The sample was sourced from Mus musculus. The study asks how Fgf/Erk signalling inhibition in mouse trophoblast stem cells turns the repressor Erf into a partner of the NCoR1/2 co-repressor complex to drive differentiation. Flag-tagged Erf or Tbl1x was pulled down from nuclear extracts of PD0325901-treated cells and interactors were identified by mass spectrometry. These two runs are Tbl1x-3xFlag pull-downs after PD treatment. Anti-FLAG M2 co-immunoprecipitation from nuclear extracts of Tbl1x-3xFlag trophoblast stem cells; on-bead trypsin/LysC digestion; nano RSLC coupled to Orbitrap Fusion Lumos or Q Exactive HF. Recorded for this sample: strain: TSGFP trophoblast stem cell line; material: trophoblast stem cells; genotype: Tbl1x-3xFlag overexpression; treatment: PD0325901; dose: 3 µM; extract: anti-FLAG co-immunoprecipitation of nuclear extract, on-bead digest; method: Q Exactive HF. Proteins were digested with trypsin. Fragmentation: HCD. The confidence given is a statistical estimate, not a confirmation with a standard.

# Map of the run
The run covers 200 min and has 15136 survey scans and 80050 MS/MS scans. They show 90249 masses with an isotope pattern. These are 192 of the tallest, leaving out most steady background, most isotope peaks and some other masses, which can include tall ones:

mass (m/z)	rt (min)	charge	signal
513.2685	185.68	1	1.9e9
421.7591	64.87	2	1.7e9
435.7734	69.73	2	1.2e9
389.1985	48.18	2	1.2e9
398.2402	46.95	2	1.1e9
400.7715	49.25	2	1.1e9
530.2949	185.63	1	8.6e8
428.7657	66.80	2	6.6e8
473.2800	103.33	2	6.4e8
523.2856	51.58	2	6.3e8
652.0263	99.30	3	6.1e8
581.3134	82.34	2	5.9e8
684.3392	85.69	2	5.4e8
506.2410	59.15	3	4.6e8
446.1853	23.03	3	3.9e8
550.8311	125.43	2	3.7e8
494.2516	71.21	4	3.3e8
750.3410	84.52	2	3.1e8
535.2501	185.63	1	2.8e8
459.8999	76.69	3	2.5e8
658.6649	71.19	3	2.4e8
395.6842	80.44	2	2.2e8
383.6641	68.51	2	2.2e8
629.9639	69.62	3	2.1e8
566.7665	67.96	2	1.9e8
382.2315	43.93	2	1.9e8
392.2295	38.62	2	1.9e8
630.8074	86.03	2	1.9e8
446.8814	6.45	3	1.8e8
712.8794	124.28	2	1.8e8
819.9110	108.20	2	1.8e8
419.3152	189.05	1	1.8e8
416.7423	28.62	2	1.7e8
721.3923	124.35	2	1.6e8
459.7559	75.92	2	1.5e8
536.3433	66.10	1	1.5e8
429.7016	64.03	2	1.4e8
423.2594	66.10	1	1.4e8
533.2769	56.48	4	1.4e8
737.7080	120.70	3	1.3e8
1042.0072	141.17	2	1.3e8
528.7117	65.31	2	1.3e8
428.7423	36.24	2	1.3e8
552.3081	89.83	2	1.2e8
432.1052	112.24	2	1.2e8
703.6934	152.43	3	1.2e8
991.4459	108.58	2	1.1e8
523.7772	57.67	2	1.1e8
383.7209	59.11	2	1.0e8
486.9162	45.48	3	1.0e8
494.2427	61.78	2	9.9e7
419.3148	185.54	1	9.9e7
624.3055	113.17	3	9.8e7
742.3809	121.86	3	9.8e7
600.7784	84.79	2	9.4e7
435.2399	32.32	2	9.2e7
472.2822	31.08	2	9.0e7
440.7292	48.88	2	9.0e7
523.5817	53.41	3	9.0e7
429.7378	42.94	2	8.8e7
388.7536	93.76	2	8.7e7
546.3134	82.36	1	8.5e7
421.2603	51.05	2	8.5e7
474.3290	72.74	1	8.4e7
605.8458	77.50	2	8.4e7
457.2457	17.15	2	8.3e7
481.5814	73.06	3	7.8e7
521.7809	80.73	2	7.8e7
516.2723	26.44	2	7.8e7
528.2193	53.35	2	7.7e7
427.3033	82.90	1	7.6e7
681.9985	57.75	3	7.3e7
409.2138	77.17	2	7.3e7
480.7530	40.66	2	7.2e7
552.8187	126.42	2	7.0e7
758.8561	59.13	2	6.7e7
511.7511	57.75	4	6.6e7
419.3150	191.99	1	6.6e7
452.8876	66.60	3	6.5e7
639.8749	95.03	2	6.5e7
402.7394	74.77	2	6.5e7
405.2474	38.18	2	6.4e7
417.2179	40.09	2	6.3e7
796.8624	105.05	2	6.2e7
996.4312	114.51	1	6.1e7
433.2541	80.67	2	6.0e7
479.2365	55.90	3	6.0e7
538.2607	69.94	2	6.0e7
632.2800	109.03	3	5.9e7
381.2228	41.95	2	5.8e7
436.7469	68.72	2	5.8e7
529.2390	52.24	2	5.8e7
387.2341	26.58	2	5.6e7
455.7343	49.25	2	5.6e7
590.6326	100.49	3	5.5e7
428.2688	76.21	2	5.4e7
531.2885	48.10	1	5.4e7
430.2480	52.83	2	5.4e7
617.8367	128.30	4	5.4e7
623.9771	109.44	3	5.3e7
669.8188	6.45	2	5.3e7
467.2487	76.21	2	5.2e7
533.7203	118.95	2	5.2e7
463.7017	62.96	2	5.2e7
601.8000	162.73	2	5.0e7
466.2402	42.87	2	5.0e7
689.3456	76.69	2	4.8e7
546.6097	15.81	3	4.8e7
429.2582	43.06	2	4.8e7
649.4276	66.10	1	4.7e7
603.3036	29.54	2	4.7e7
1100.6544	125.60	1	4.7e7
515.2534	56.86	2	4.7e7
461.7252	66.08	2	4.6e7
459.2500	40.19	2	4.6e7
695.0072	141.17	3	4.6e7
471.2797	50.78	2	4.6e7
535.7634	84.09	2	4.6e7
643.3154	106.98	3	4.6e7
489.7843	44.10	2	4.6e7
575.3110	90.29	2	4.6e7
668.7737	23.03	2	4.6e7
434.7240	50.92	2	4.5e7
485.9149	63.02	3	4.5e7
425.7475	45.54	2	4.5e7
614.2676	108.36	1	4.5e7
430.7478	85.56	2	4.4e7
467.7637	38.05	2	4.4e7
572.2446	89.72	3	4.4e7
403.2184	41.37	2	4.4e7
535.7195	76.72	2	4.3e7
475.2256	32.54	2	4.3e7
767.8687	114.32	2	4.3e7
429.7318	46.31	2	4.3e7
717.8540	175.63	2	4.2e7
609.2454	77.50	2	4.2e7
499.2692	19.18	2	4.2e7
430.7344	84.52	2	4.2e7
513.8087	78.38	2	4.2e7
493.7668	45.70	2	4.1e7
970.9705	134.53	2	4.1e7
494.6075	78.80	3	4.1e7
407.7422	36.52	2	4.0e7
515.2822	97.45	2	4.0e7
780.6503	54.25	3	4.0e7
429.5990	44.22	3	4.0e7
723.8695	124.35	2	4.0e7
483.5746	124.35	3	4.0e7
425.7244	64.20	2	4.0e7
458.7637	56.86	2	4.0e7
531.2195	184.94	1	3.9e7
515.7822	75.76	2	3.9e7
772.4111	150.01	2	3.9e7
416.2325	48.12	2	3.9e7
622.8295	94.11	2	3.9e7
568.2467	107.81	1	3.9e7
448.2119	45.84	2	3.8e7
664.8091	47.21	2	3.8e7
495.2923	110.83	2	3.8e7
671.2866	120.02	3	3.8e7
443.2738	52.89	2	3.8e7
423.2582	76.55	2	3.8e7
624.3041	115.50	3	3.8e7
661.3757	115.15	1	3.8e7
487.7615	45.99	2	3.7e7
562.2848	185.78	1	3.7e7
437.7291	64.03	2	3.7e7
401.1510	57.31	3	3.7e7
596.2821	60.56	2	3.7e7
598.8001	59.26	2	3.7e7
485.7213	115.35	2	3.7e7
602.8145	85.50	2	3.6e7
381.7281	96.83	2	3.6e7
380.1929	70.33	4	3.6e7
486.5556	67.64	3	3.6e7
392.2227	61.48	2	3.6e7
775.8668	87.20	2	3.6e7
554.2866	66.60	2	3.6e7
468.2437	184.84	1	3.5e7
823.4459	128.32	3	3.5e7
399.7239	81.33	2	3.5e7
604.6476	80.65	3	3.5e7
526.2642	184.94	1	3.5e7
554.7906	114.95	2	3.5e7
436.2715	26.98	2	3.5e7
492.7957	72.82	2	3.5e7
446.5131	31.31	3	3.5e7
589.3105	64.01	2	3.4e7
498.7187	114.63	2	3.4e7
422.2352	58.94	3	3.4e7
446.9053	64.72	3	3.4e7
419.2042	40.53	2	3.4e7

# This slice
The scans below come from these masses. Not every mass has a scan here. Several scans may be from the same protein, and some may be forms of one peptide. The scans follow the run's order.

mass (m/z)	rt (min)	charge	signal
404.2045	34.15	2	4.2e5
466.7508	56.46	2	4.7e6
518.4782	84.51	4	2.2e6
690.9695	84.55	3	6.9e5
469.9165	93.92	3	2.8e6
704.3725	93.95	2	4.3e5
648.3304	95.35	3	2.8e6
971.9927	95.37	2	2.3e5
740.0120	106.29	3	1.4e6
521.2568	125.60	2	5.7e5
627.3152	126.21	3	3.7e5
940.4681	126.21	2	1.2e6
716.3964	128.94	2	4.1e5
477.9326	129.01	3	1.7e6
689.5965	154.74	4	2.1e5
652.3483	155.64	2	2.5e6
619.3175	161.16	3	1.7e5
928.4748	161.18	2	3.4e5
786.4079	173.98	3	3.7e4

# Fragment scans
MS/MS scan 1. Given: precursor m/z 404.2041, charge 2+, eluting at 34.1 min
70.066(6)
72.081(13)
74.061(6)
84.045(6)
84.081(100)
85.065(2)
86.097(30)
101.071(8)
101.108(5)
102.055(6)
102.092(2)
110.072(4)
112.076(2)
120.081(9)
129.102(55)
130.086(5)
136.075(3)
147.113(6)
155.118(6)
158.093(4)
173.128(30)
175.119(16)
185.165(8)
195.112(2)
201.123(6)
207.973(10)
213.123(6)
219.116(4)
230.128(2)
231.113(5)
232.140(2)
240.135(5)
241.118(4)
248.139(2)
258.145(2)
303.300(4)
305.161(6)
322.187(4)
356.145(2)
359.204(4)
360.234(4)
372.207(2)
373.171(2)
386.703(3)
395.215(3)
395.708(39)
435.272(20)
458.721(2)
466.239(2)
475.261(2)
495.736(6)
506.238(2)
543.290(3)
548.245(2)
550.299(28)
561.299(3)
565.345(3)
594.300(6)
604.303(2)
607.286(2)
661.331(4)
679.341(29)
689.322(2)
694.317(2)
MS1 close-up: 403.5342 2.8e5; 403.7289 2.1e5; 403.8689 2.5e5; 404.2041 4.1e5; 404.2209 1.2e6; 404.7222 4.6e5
Best hit: LSTM[Oxidation]SPR (confidence 99%)
Source protein: MORC family CW-type zinc finger protein 4 (Morc4, Q8BMD7) (or a close relative)
Annotated peaks: 175.119: y1+, 359.204: y3+, 506.238: y4+, 607.286: y5+, 694.317: y6+, 201.123: b2+, 158.093: y1-NH3+, 543.290: y5-CH4SO+, 173.128: a2+, 372.207: prec-CH4SO++, 70.066: P immonium, 74.061: T immonium, 86.097: L/I immonium

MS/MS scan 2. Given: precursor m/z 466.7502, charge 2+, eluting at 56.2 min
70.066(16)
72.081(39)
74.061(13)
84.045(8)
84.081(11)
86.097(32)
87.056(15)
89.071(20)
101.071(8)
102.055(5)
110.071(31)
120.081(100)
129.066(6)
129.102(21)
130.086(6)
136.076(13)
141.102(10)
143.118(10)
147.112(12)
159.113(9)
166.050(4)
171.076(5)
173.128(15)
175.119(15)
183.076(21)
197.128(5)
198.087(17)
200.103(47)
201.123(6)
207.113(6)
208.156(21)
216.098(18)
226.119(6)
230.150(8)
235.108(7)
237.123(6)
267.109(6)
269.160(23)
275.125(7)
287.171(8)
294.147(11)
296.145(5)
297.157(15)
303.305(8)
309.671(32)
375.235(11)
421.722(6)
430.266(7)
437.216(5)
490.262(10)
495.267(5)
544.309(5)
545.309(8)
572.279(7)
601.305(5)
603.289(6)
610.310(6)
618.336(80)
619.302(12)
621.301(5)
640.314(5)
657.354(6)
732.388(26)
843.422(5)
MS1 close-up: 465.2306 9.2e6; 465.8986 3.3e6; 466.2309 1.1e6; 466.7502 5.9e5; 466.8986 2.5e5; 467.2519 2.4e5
Best hit: AGSVPQAFR (confidence 90%)
Source protein: MORC family CW-type zinc finger protein 4 (Morc4, Q8BMD7)
Annotated peaks: 175.119: y1+, 618.336: y5+, 309.671: y5++, 129.066: b2+, 216.098: b3+, 601.305: y5-NH3+, 198.087: b3-H2O+, 297.157: b4-H2O+, 101.071: a2+, 70.066: P immonium, 72.081: V immonium, 84.045: Q-NH3 immonium, 120.081: F immonium

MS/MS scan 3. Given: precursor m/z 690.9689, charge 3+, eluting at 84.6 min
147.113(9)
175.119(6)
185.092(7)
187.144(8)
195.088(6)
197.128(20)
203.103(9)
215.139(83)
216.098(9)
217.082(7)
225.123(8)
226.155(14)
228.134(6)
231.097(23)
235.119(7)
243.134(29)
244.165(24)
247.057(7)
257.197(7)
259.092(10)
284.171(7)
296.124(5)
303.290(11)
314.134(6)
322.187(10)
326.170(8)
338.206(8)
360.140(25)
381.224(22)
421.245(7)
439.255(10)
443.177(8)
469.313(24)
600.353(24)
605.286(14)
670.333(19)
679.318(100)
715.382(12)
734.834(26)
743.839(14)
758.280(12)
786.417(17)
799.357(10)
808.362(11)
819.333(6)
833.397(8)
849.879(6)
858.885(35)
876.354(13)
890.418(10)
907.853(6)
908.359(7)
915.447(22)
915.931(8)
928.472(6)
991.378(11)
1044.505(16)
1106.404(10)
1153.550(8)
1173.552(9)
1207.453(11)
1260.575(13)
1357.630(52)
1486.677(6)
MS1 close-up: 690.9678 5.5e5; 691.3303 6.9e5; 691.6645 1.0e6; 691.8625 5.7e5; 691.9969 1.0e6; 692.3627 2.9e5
Best hit: KKPC[Methylthio]LTFTDDGC[Methylthio]GMTPHK (confidence 90%)
Source protein: MORC family CW-type zinc finger protein 4 (Morc4, Q8BMD7)
Annotated peaks: 147.113: y1+, 284.171: y2+, 381.224: y3+, 670.333: y6+, 819.333: y7+, 876.354: y8+, 991.378: y9+, 1106.404: y10+, 1207.453: y11+, 907.853: y16++, 257.197: b2+, 908.359: y16++ M+1
Probable co-eluting peptide: EIITEEPSEEEADMPKPK (3+, m/z 691.33): 243.134: b2+, 244.165: y2+, 469.313: y4+, 600.353: y5+, 715.382: y6+, 786.417: y7+, 1044.505: y9+, 1173.552: y10+, 1260.575: y11+, 1357.630: y12+, 1486.677: y13+

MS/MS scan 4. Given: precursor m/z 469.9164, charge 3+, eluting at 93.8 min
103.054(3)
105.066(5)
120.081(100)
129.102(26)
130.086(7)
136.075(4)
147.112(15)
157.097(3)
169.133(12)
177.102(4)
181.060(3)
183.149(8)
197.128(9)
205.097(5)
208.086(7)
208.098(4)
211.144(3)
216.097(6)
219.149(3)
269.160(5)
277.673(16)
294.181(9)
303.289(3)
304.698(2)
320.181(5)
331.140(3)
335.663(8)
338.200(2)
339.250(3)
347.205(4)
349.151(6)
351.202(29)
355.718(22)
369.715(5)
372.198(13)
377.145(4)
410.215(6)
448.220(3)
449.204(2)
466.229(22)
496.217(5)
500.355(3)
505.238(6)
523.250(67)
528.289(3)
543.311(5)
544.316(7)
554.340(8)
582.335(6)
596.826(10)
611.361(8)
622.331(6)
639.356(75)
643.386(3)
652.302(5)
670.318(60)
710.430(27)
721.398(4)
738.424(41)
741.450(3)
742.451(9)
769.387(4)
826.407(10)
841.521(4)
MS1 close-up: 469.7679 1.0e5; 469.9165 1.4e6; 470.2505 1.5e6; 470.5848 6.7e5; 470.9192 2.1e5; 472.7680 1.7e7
Best hit: SQRPIGVFGN[Deamidated]GFK (confidence 99%)
Source protein: MORC family CW-type zinc finger protein 4 (Morc4, Q8BMD7)
Annotated peaks: 147.112: y1+, 294.181: y2+, 351.202: y3+, 466.229: y4+, 523.250: y5+, 670.318: y6+, 335.663: y6++, 769.387: y7+, 826.407: y8+, 596.826: y11++, 216.097: b2+, 372.198: b3+, 582.335: b5+, 639.356: b6+, 320.181: b6++, 738.424: b7+, 369.715: b7++, 129.102: y1-H2O+, 130.086: y1-NH3+, 448.220: y4-H2O+, 449.204: y4-NH3+, 622.331: b6-NH3+, 721.398: b7-NH3+, 554.340: a5+, 611.361: a6+, 710.430: a7+, 157.097: GV internal, 177.102: FG-CO internal, 183.149: PI-CO internal, 205.097: FG internal, 211.144: PI internal, 377.145: FGN[Deamidated]G internal, 120.081: F immonium

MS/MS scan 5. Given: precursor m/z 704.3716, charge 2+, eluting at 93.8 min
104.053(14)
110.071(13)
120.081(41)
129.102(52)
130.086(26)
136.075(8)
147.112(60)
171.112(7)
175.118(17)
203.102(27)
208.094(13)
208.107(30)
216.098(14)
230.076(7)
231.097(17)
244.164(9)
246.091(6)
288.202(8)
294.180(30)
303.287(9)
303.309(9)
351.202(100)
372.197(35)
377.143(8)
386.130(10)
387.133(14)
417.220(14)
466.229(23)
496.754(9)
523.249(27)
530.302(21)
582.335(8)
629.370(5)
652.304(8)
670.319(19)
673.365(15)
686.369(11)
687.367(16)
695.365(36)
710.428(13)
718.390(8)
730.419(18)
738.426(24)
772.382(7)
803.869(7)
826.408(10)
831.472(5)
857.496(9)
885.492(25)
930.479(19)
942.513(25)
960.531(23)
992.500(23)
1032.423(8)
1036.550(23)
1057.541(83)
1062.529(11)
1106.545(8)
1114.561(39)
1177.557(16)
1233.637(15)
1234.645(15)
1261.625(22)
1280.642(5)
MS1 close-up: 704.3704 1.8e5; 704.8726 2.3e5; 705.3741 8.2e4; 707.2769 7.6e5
The same neutral mass as scan 4, in a different charge state and at about the same time. Shared peaks include scan 4's b7+, y1+, y2+, y3+, y4+, y5+, y6+ and y8+.
Best hit: SQRPIGVFGN[Deamidated]GFK (confidence 99%)
Source protein: MORC family CW-type zinc finger protein 4 (Morc4, Q8BMD7)
Annotated peaks: 147.112: y1+, 294.180: y2+, 351.202: y3+, 466.229: y4+, 523.249: y5+, 670.319: y6+, 826.408: y8+, 1036.550: y10+, 216.098: b2+, 372.197: b3+, 582.335: b5+, 738.426: b7+, 885.492: b8+, 942.513: b9+, 1057.541: b10+, 1114.561: b11+, 1261.625: b12+, 129.102: y1-H2O+, 130.086: y1-NH3+, 710.428: a7+, 857.496: a8+, 1233.637: a12+, 695.365: prec-H2O++, 171.112: IG internal, 230.076: GN[Deamidated]G internal, 377.143: FGN[Deamidated]G internal, 120.081: F immonium, 1234.645: a12+ M+1

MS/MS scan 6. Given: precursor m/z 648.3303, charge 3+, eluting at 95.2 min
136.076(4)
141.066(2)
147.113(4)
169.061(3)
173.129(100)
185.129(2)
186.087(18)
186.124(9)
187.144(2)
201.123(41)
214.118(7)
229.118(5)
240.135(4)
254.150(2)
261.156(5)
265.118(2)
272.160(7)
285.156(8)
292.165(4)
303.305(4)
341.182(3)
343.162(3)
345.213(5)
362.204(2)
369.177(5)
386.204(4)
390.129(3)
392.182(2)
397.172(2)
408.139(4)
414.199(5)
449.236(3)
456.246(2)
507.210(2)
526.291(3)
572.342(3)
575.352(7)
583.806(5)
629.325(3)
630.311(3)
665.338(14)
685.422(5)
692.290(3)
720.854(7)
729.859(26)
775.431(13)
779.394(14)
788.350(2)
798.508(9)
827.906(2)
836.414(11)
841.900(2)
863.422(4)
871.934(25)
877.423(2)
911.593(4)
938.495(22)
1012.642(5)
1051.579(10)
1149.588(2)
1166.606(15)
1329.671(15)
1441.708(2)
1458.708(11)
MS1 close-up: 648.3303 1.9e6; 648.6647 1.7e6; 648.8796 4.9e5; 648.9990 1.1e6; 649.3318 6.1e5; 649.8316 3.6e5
Best hit: SLANVEYDIYKPTSTNK (confidence 99%)
Source protein: MORC family CW-type zinc finger protein 4 (Morc4, Q8BMD7)
Annotated peaks: 147.113: y1+, 261.156: y2+, 362.204: y3+, 449.236: y4+, 775.431: y7+, 938.495: y8+, 1051.579: y9+, 526.291: y9++, 1166.606: y10+, 583.806: y10++, 1329.671: y11+, 665.338: y11++, 1458.708: y12+, 729.859: y12++, 779.394: y13++, 836.414: y14++, 871.934: y15++, 201.123: b2+, 272.160: b3+, 386.204: b4+, 629.325: y6-H2O+, 630.311: y6-NH3+, 1149.588: y10-NH3+, 720.854: y12-H2O++, 827.906: y14-NH3++, 863.422: y15-NH3++, 254.150: b3-H2O+, 369.177: b4-NH3+, 173.129: a2+, 185.129: LA internal, 186.087: AN internal, 186.124: NV-CO internal, 214.118: NV internal, 229.118: VE internal, 285.156: ANV internal, 292.165: YK internal, 343.162: NVE internal, 390.129: EYD-H2O internal, 392.182: VEY internal, 408.139: EYD internal, 414.199: ANVE internal, 507.210: VEYD internal, 136.076: Y immonium

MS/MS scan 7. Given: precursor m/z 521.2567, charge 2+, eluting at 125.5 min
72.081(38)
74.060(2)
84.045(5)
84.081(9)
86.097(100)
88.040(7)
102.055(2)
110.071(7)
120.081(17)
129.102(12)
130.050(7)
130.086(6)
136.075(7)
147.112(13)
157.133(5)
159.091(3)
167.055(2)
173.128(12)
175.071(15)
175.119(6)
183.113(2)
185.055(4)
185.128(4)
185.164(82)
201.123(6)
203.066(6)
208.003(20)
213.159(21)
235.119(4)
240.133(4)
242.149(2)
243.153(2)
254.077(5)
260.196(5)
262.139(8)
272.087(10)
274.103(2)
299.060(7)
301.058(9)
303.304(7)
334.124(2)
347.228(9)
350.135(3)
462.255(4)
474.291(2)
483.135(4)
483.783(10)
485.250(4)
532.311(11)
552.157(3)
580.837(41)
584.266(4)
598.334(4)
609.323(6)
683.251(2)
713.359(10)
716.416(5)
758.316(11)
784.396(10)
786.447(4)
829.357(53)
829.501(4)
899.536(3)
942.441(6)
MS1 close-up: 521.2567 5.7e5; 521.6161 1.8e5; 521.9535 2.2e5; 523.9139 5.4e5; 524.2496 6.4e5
Best hit: VIAC[Methylthio]FDSLK (confidence 99%)
Source protein: Muscleblind-like protein 2 (Mbnl2, Q8C181) (or a close relative)
Annotated peaks: 147.112: y1+, 260.196: y2+, 347.228: y3+, 462.255: y4+, 609.323: y5+, 758.316: y6+, 829.357: y7+, 942.441: y8+, 213.159: b2+, 129.102: y1-H2O+, 130.086: y1-NH3+, 185.164: a2+, 157.133: IA-CO internal, 173.128: SL-CO internal, 175.071: DS-CO internal, 183.113: SL-H2O internal, 185.055: DS-H2O internal, 185.128: IA internal, 201.123: SL internal, 203.066: DS internal, 334.124: IAC[Methylthio] internal, 350.135: FDS internal, 483.135: AC[Methylthio]FD internal, 72.081: V immonium, 84.081: K-NH3 immonium, 86.097: L/I immonium, 88.040: D immonium, 120.081: F immonium

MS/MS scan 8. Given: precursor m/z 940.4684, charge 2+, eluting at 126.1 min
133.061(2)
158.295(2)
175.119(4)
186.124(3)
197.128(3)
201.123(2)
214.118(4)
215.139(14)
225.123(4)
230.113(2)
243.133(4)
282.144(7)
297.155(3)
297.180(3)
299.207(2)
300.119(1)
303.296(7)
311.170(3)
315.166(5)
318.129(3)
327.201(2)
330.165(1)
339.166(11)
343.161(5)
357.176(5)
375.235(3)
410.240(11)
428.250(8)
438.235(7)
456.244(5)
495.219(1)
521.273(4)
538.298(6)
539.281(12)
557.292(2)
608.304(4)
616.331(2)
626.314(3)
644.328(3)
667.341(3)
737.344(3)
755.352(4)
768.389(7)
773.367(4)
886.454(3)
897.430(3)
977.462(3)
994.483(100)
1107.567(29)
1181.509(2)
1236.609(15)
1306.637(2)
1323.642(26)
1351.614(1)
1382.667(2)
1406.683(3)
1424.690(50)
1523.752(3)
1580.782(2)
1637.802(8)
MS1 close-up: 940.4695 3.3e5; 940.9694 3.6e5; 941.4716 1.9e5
Best hit: EIGGVTSELPETEYSLR (confidence 99%)
Source protein: MORC family CW-type zinc finger protein 4 (Morc4, Q8BMD7)
Annotated peaks: 175.119: y1+, 375.235: y3+, 538.298: y4+, 667.341: y5+, 768.389: y6+, 897.430: y7+, 994.483: y8+, 1107.567: y9+, 1236.609: y10+, 1323.642: y11+, 1424.690: y12+, 1523.752: y13+, 1580.782: y14+, 1637.802: y15+, 243.133: b2+, 357.176: b4+, 456.244: b5+, 557.292: b6+, 644.328: b7+, 773.367: b8+, 886.454: b9+, 521.273: y4-NH3+, 977.462: y8-NH3+, 1406.683: y12-H2O+, 225.123: b2-H2O+, 282.144: b3-H2O+, 339.166: b4-H2O+, 438.235: b5-H2O+, 539.281: b6-H2O+, 626.314: b7-H2O+, 755.352: b8-H2O+, 215.139: a2+, 428.250: a5+, 616.331: a7+, 201.123: VT internal, 214.118: GGV internal, 300.119: TSE-H2O internal, 315.166: GGVT internal, 318.129: TSE internal, 327.201: IGGV internal, 330.165: SEL internal

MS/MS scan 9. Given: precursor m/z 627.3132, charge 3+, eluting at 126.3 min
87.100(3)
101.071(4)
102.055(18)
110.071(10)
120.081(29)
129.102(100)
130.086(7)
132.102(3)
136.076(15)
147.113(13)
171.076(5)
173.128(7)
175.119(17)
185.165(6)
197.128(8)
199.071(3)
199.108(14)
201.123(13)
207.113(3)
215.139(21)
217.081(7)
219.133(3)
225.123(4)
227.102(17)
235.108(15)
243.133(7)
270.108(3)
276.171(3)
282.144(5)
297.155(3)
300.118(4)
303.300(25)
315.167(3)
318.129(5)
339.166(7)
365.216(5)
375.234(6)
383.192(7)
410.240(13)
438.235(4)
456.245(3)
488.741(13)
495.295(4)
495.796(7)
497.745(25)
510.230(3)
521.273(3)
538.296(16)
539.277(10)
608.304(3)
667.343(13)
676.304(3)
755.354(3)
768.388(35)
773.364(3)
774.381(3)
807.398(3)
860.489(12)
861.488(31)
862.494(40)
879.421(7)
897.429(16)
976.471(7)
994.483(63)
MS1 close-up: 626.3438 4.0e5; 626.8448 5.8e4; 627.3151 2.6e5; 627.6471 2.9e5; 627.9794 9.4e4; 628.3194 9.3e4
Same neutral mass as scan 8, at another charge and at about the same time. The peaks in common include scan 8's b8+, y1+, y3+, y4+, y5+, y6+, y7+ and y8+.
Best hit: EIGGVTSELPETEYSLR (confidence 99%)
Source protein: MORC family CW-type zinc finger protein 4 (Morc4, Q8BMD7)
Annotated peaks: 175.119: y1+, 375.234: y3+, 538.296: y4+, 667.343: y5+, 768.388: y6+, 897.429: y7+, 994.483: y8+, 497.745: y8++, 243.133: b2+, 456.245: b5+, 773.364: b8+, 521.273: y4-NH3+, 879.421: y7-H2O+, 976.471: y8-H2O+, 488.741: y8-H2O++, 225.123: b2-H2O+, 282.144: b3-H2O+, 339.166: b4-H2O+, 438.235: b5-H2O+, 539.277: b6-H2O+, 755.354: b8-H2O+, 102.055: a1+, 215.139: a2+, 173.128: VT-CO internal, 199.071: SE-H2O internal, 199.108: PE-CO internal, 201.123: VT internal, 217.081: SE internal, 227.102: PE internal, 300.118: TSE-H2O internal, 315.167: GGVT internal, 318.129: TSE internal, 136.076: Y immonium

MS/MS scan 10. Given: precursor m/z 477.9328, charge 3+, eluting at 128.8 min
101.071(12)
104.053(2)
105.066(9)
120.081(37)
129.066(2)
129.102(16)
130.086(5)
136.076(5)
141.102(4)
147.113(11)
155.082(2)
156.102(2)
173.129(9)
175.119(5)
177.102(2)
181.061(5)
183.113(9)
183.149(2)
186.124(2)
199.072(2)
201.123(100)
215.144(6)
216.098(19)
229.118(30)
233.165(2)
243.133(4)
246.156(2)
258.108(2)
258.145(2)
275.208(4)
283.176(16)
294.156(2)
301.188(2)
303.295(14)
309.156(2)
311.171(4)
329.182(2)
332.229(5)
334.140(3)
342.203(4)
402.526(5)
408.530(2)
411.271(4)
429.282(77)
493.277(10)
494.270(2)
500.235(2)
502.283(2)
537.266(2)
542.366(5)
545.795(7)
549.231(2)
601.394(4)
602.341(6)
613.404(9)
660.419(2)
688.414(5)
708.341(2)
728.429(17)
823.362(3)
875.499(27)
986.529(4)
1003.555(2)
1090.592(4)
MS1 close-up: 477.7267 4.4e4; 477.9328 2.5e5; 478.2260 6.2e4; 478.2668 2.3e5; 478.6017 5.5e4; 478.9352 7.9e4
Best hit: DLLSQFDAIPGKK (confidence 99%)
Source protein: MORC family CW-type zinc finger protein 4 (Morc4, Q8BMD7)
Annotated peaks: 147.113: y1+, 275.208: y2+, 332.229: y3+, 429.282: y4+, 215.144: y4++, 542.366: y5+, 613.404: y6+, 728.429: y7+, 875.499: y8+, 1003.555: y9+, 502.283: y9++, 1090.592: y10+, 545.795: y10++, 602.341: y11++, 229.118: b2+, 342.203: b3+, 129.102: y1-H2O+, 130.086: y1-NH3+, 411.271: y4-H2O+, 986.529: y9-NH3+, 493.277: y9-H2O++, 201.123: a2+, 155.082: PG internal, 186.124: GK internal, 216.098: SQ internal, 283.176: PGK internal, 311.171: LSQ-H2O internal, 329.182: LSQ internal, 334.140: FDA internal, 101.071: Q immonium, 120.081: F immonium

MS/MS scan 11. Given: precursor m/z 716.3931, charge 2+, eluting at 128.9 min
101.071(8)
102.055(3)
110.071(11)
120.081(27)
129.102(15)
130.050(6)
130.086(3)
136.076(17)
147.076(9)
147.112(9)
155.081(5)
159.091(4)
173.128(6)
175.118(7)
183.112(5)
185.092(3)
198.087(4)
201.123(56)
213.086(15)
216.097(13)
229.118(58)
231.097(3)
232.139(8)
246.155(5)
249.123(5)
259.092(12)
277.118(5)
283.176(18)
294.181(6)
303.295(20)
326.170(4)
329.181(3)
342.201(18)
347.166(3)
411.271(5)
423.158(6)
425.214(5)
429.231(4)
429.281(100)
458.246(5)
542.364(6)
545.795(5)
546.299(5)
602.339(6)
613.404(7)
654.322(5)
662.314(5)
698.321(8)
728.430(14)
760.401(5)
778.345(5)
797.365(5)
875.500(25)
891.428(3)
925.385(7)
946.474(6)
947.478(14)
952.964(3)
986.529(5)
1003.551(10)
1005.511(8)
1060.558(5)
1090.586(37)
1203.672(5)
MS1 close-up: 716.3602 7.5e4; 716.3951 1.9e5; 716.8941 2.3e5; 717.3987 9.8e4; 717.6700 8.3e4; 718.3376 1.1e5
Same neutral mass as scan 10, in a different charge state and at about the same time. The peaks in common include that scan's y5+, y6+, y7+, y8+, y9+, y10+, y10++ and y11++.
Best hit: DLLSQFDAIPGKK (confidence 99%)
Source protein: MORC family CW-type zinc finger protein 4 (Morc4, Q8BMD7)
Annotated peaks: 147.112: y1+, 429.281: y4+, 542.364: y5+, 613.404: y6+, 728.430: y7+, 875.500: y8+, 1003.551: y9+, 1090.586: y10+, 545.795: y10++, 1203.672: y11+, 602.339: y11++, 229.118: b2+, 342.201: b3+, 429.231: b4+, 129.102: y1-H2O+, 130.086: y1-NH3+, 411.271: y4-H2O+, 986.529: y9-NH3+, 201.123: a2+, 155.081: PG internal, 198.087: SQ-H2O internal, 216.097: SQ internal, 283.176: PGK internal, 329.181: LSQ internal, 101.071: Q immonium, 120.081: F immonium, 546.299: y10++ M+1

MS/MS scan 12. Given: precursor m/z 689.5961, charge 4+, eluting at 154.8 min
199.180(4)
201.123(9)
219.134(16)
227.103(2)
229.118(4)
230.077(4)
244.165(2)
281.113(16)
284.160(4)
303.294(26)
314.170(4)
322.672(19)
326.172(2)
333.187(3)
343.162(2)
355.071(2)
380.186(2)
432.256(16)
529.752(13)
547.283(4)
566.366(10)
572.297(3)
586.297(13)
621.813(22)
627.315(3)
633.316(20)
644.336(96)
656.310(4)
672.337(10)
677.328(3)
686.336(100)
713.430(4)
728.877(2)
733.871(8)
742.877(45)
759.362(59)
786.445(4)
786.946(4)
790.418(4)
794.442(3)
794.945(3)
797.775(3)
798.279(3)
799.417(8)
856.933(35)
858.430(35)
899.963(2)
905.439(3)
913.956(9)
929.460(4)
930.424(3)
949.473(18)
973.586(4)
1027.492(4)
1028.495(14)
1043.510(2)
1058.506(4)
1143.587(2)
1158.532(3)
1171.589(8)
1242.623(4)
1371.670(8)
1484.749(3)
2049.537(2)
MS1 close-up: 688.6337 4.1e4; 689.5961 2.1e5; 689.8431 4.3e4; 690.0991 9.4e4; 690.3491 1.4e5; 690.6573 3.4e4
Best hit: SSSHTRPFSAIAELLDNAVDPDVSAR (confidence 99%)
Source protein: MORC family CW-type zinc finger protein 4 (Morc4, Q8BMD7)
Annotated peaks: 333.187: y3+, 432.256: y4+, 547.283: y5+, 644.336: y6+, 322.672: y6++, 759.362: y7+, 380.186: y7++, 858.430: y8+, 929.460: y9+, 1043.510: y10+, 1158.532: y11+, 656.310: b6+, 1058.506: b10+, 529.752: b10++, 1171.589: b11+, 586.297: b11++, 1242.623: b12+, 621.813: b12++, 1371.670: b13+, 686.336: b13++, 1484.749: b14+, 742.877: b14++, 799.417: b15++, 856.933: b16++, 913.956: b17++, 949.473: b18++, 633.316: b18+++, 627.315: y6-NH3+, 677.328: b13-H2O++, 733.871: b14-H2O++, 790.418: b15-H2O++, 905.439: b17-NH3++, 1143.587: a11+, 201.123: LD-CO internal, 229.118: LD internal, 230.077: DN internal, 314.170: IAE internal, 343.162: LDN internal

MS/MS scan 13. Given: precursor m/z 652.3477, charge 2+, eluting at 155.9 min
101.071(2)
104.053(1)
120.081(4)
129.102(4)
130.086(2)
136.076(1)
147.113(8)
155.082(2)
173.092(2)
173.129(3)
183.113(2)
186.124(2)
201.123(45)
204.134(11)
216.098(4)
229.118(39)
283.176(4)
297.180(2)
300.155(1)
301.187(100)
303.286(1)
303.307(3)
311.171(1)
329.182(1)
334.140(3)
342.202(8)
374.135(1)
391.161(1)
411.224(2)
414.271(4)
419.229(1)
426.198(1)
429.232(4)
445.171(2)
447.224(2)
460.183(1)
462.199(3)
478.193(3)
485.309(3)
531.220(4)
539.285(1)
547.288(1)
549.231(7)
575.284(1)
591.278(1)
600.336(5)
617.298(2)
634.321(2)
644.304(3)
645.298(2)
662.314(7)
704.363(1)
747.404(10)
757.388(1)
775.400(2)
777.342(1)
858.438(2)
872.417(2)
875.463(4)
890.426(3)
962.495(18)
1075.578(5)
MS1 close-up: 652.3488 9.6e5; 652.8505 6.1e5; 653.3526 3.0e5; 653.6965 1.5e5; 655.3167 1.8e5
Against scan 11, the neutral mass is about 128.09 Da lighter. The peaks in common include that scan's b2+, b3+, b4+ and y1+. Shifted by that mass: that scan's y4+ to 301.187 (y3+ here), y5+ to 414.271 (y4+ here), y6+ to 485.309 (y5+ here), y7+ to 600.336 (y6+ here), y8+ to 747.404 (y7+ here).
Best hit: DLLSQFDAIPGK (confidence 99%)
Source protein: MORC family CW-type zinc finger protein 4 (Morc4, Q8BMD7)
Annotated peaks: 147.113: y1+, 204.134: y2+, 301.187: y3+, 414.271: y4+, 485.309: y5+, 600.336: y6+, 747.404: y7+, 875.463: y8+, 962.495: y9+, 1075.578: y10+, 229.118: b2+, 342.202: b3+, 429.232: b4+, 704.363: b6+, 890.426: b8+, 129.102: y1-H2O+, 130.086: y1-NH3+, 186.124: y2-H2O+, 283.176: y3-H2O+, 858.438: y8-NH3+, 411.224: b4-H2O+, 539.285: b5-H2O+, 872.417: b8-H2O+, 201.123: a2+, 155.082: PG internal, 216.098: SQ internal, 300.155: DAI internal, 311.171: LSQ-H2O internal, 329.182: LSQ internal, 334.140: FDA internal, 391.161: QFD internal, 447.224: FDAI internal, 462.199: QFDA internal, 478.193: SQFD internal, 101.071: Q immonium, 120.081: F immonium

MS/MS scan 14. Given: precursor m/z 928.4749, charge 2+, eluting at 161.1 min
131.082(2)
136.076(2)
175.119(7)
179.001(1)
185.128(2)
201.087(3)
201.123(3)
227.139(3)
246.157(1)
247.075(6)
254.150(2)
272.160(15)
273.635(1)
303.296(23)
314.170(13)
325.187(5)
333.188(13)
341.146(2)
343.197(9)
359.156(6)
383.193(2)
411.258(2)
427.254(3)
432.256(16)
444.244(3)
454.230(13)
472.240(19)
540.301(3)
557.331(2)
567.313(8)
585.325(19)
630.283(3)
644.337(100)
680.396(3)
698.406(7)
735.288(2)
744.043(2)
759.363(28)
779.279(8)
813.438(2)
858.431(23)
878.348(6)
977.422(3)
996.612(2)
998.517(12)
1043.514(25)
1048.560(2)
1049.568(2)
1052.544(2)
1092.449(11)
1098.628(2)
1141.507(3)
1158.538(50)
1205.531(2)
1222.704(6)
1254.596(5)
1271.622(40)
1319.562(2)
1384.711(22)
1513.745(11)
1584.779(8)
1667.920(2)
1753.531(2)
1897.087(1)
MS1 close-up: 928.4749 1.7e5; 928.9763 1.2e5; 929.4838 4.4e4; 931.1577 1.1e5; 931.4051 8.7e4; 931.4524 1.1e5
Against scan 12, this peptide measures about 899.42 Da lighter. The peaks in common include that scan's y3+, y4+, y6+, y7+, y8+, y10+ and y11+. Moved by the same mass: scan 12's b12+ to 343.197 (b4+ here), b13+ to 472.240 (b5+ here), b14+ to 585.325 (b6+ here).
Best hit: SAIAELLDNAVDPDVSAR (confidence 99%)
Source protein: MORC family CW-type zinc finger protein 4 (Morc4, Q8BMD7)
Annotated peaks: 175.119: y1+, 246.157: y2+, 333.188: y3+, 432.256: y4+, 644.337: y6+, 759.363: y7+, 858.431: y8+, 1043.514: y10+, 1158.538: y11+, 1271.622: y12+, 1384.711: y13+, 1513.745: y14+, 1584.779: y15+, 272.160: b3+, 343.197: b4+, 472.240: b5+, 585.325: b6+, 698.406: b7+, 813.438: b8+, 998.517: b10+, 1141.507: y11-NH3+, 1254.596: y12-NH3+, 254.150: b3-H2O+, 325.187: b4-H2O+, 454.230: b5-H2O+, 567.313: b6-H2O+, 680.396: b7-H2O+, 131.082: a2+, 444.244: a5+, 557.331: a6+, 185.128: AI internal, 201.087: AE internal, 314.170: IAE internal, 383.193: AVDP internal, 427.254: IAEL internal

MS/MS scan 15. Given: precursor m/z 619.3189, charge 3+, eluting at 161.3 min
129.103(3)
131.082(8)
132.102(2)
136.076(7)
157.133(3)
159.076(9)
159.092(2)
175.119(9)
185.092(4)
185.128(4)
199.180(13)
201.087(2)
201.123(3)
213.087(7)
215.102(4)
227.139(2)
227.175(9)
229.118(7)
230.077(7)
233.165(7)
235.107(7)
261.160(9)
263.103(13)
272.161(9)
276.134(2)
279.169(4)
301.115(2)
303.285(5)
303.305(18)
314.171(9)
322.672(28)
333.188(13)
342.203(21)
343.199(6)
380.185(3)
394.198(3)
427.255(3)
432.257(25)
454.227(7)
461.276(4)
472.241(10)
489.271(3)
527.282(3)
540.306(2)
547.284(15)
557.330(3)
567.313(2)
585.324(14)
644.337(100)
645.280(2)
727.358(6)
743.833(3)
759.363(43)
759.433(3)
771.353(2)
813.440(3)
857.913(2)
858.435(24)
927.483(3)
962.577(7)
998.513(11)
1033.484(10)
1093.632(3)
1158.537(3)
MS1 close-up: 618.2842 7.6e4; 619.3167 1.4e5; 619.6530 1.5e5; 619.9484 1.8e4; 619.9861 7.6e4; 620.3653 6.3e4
The same neutral mass as scan 14, in a different charge state and at about the same time. Recurring here: scan 14's b10+, y1+, y3+, y4+, y6+, y7+, y8+ and y11+.
Best hit: SAIAELLDNAVDPDVSAR (confidence 99%)
Source protein: MORC family CW-type zinc finger protein 4 (Morc4, Q8BMD7)
Annotated peaks: 175.119: y1+, 333.188: y3+, 432.257: y4+, 547.284: y5+, 644.337: y6+, 322.672: y6++, 759.363: y7+, 380.185: y7++, 858.435: y8+, 1158.537: y11+, 159.076: b2+, 272.161: b3+, 343.199: b4+, 472.241: b5+, 585.324: b6+, 813.440: b8+, 927.483: b9+, 998.513: b10+, 454.227: b5-H2O+, 567.313: b6-H2O+, 131.082: a2+, 557.330: a6+, 157.133: AI-CO internal, 185.092: DP-CO internal, 185.128: AI internal, 199.180: LL-CO internal, 201.087: AE internal, 201.123: LD-CO internal, 213.087: DP internal, 215.102: VD internal, 227.175: LL internal, 229.118: LD internal, 230.077: DN internal, 301.115: DNA internal, 314.171: IAE internal, 342.203: LLD internal, 427.255: IAEL internal

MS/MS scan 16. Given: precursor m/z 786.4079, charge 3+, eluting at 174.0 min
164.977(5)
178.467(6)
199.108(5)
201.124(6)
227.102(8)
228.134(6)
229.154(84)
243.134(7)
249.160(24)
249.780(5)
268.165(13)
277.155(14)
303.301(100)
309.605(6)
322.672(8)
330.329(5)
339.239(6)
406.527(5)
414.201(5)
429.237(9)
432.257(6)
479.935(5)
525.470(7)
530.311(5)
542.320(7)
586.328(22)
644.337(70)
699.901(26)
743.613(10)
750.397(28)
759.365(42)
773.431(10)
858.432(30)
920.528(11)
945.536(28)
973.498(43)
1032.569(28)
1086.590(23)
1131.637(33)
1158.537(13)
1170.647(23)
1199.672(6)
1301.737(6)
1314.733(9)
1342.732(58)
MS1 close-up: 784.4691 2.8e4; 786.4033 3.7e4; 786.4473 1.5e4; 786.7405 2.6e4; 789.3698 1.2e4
Against scan 12, the neutral mass is about 398.15 Da lighter. The peaks in common include scan 12's y4+, y6+, y6++, y7+, y8+ and y11+. Shifted by that mass, divided by the ion's charge: scan 12's b11+ to 773.431 (b7+ here), b14+ to 1086.590 (b10+ here), b18++ to 750.397 (b14++ here).
Best hit: TRPFSAIAELLDNAVDPDVSAR (confidence 90%)
Source protein: MORC family CW-type zinc finger protein 4 (Morc4, Q8BMD7)
Annotated peaks: 432.257: y4+, 644.337: y6+, 322.672: y6++, 759.365: y7+, 858.432: y8+, 1158.537: y11+, 773.431: b7+, 1086.590: b10+, 1199.672: b11+, 750.397: b14++, 414.201: LDNA internal

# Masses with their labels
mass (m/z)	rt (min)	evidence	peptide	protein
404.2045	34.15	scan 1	LSTM[Oxidation]SPR	Morc4 (or a close relative)
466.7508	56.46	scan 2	AGSVPQAFR	Morc4
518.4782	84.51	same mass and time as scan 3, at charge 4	KKPC[Methylthio]LTFTDDGC[Methylthio]GMTPHK	Morc4
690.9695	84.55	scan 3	KKPC[Methylthio]LTFTDDGC[Methylthio]GMTPHK	Morc4
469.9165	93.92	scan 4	SQRPIGVFGN[Deamidated]GFK	Morc4
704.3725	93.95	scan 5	SQRPIGVFGN[Deamidated]GFK	Morc4
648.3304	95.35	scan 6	SLANVEYDIYKPTSTNK	Morc4
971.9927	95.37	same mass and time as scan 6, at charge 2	SLANVEYDIYKPTSTNK	Morc4
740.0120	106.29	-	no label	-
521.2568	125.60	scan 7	VIAC[Methylthio]FDSLK	Mbnl2 (or a close relative)
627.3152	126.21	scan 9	EIGGVTSELPETEYSLR	Morc4
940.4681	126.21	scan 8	EIGGVTSELPETEYSLR	Morc4
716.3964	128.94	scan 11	DLLSQFDAIPGKK	Morc4
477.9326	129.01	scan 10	DLLSQFDAIPGKK	Morc4
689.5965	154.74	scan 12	SSSHTRPFSAIAELLDNAVDPDVSAR	Morc4
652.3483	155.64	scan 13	DLLSQFDAIPGK	Morc4
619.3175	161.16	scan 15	SAIAELLDNAVDPDVSAR	Morc4
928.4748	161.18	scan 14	SAIAELLDNAVDPDVSAR	Morc4
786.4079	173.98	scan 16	TRPFSAIAELLDNAVDPDVSAR	Morc4

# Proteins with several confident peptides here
- Scans 1, 2, 3, 4, 5, 6, 8, 9, 10, 11, 12, 13, 14, 15 and 16: 11 peptides of MORC family CW-type zinc finger protein 4 (Morc4, Q8BMD7). These scans cover residues 21-29, 32-38, 44-69, 80-97, 114-126, 202-214, 253-269 and 298-314 of its 928 residues. 1 of the peptides could also come from a close relative.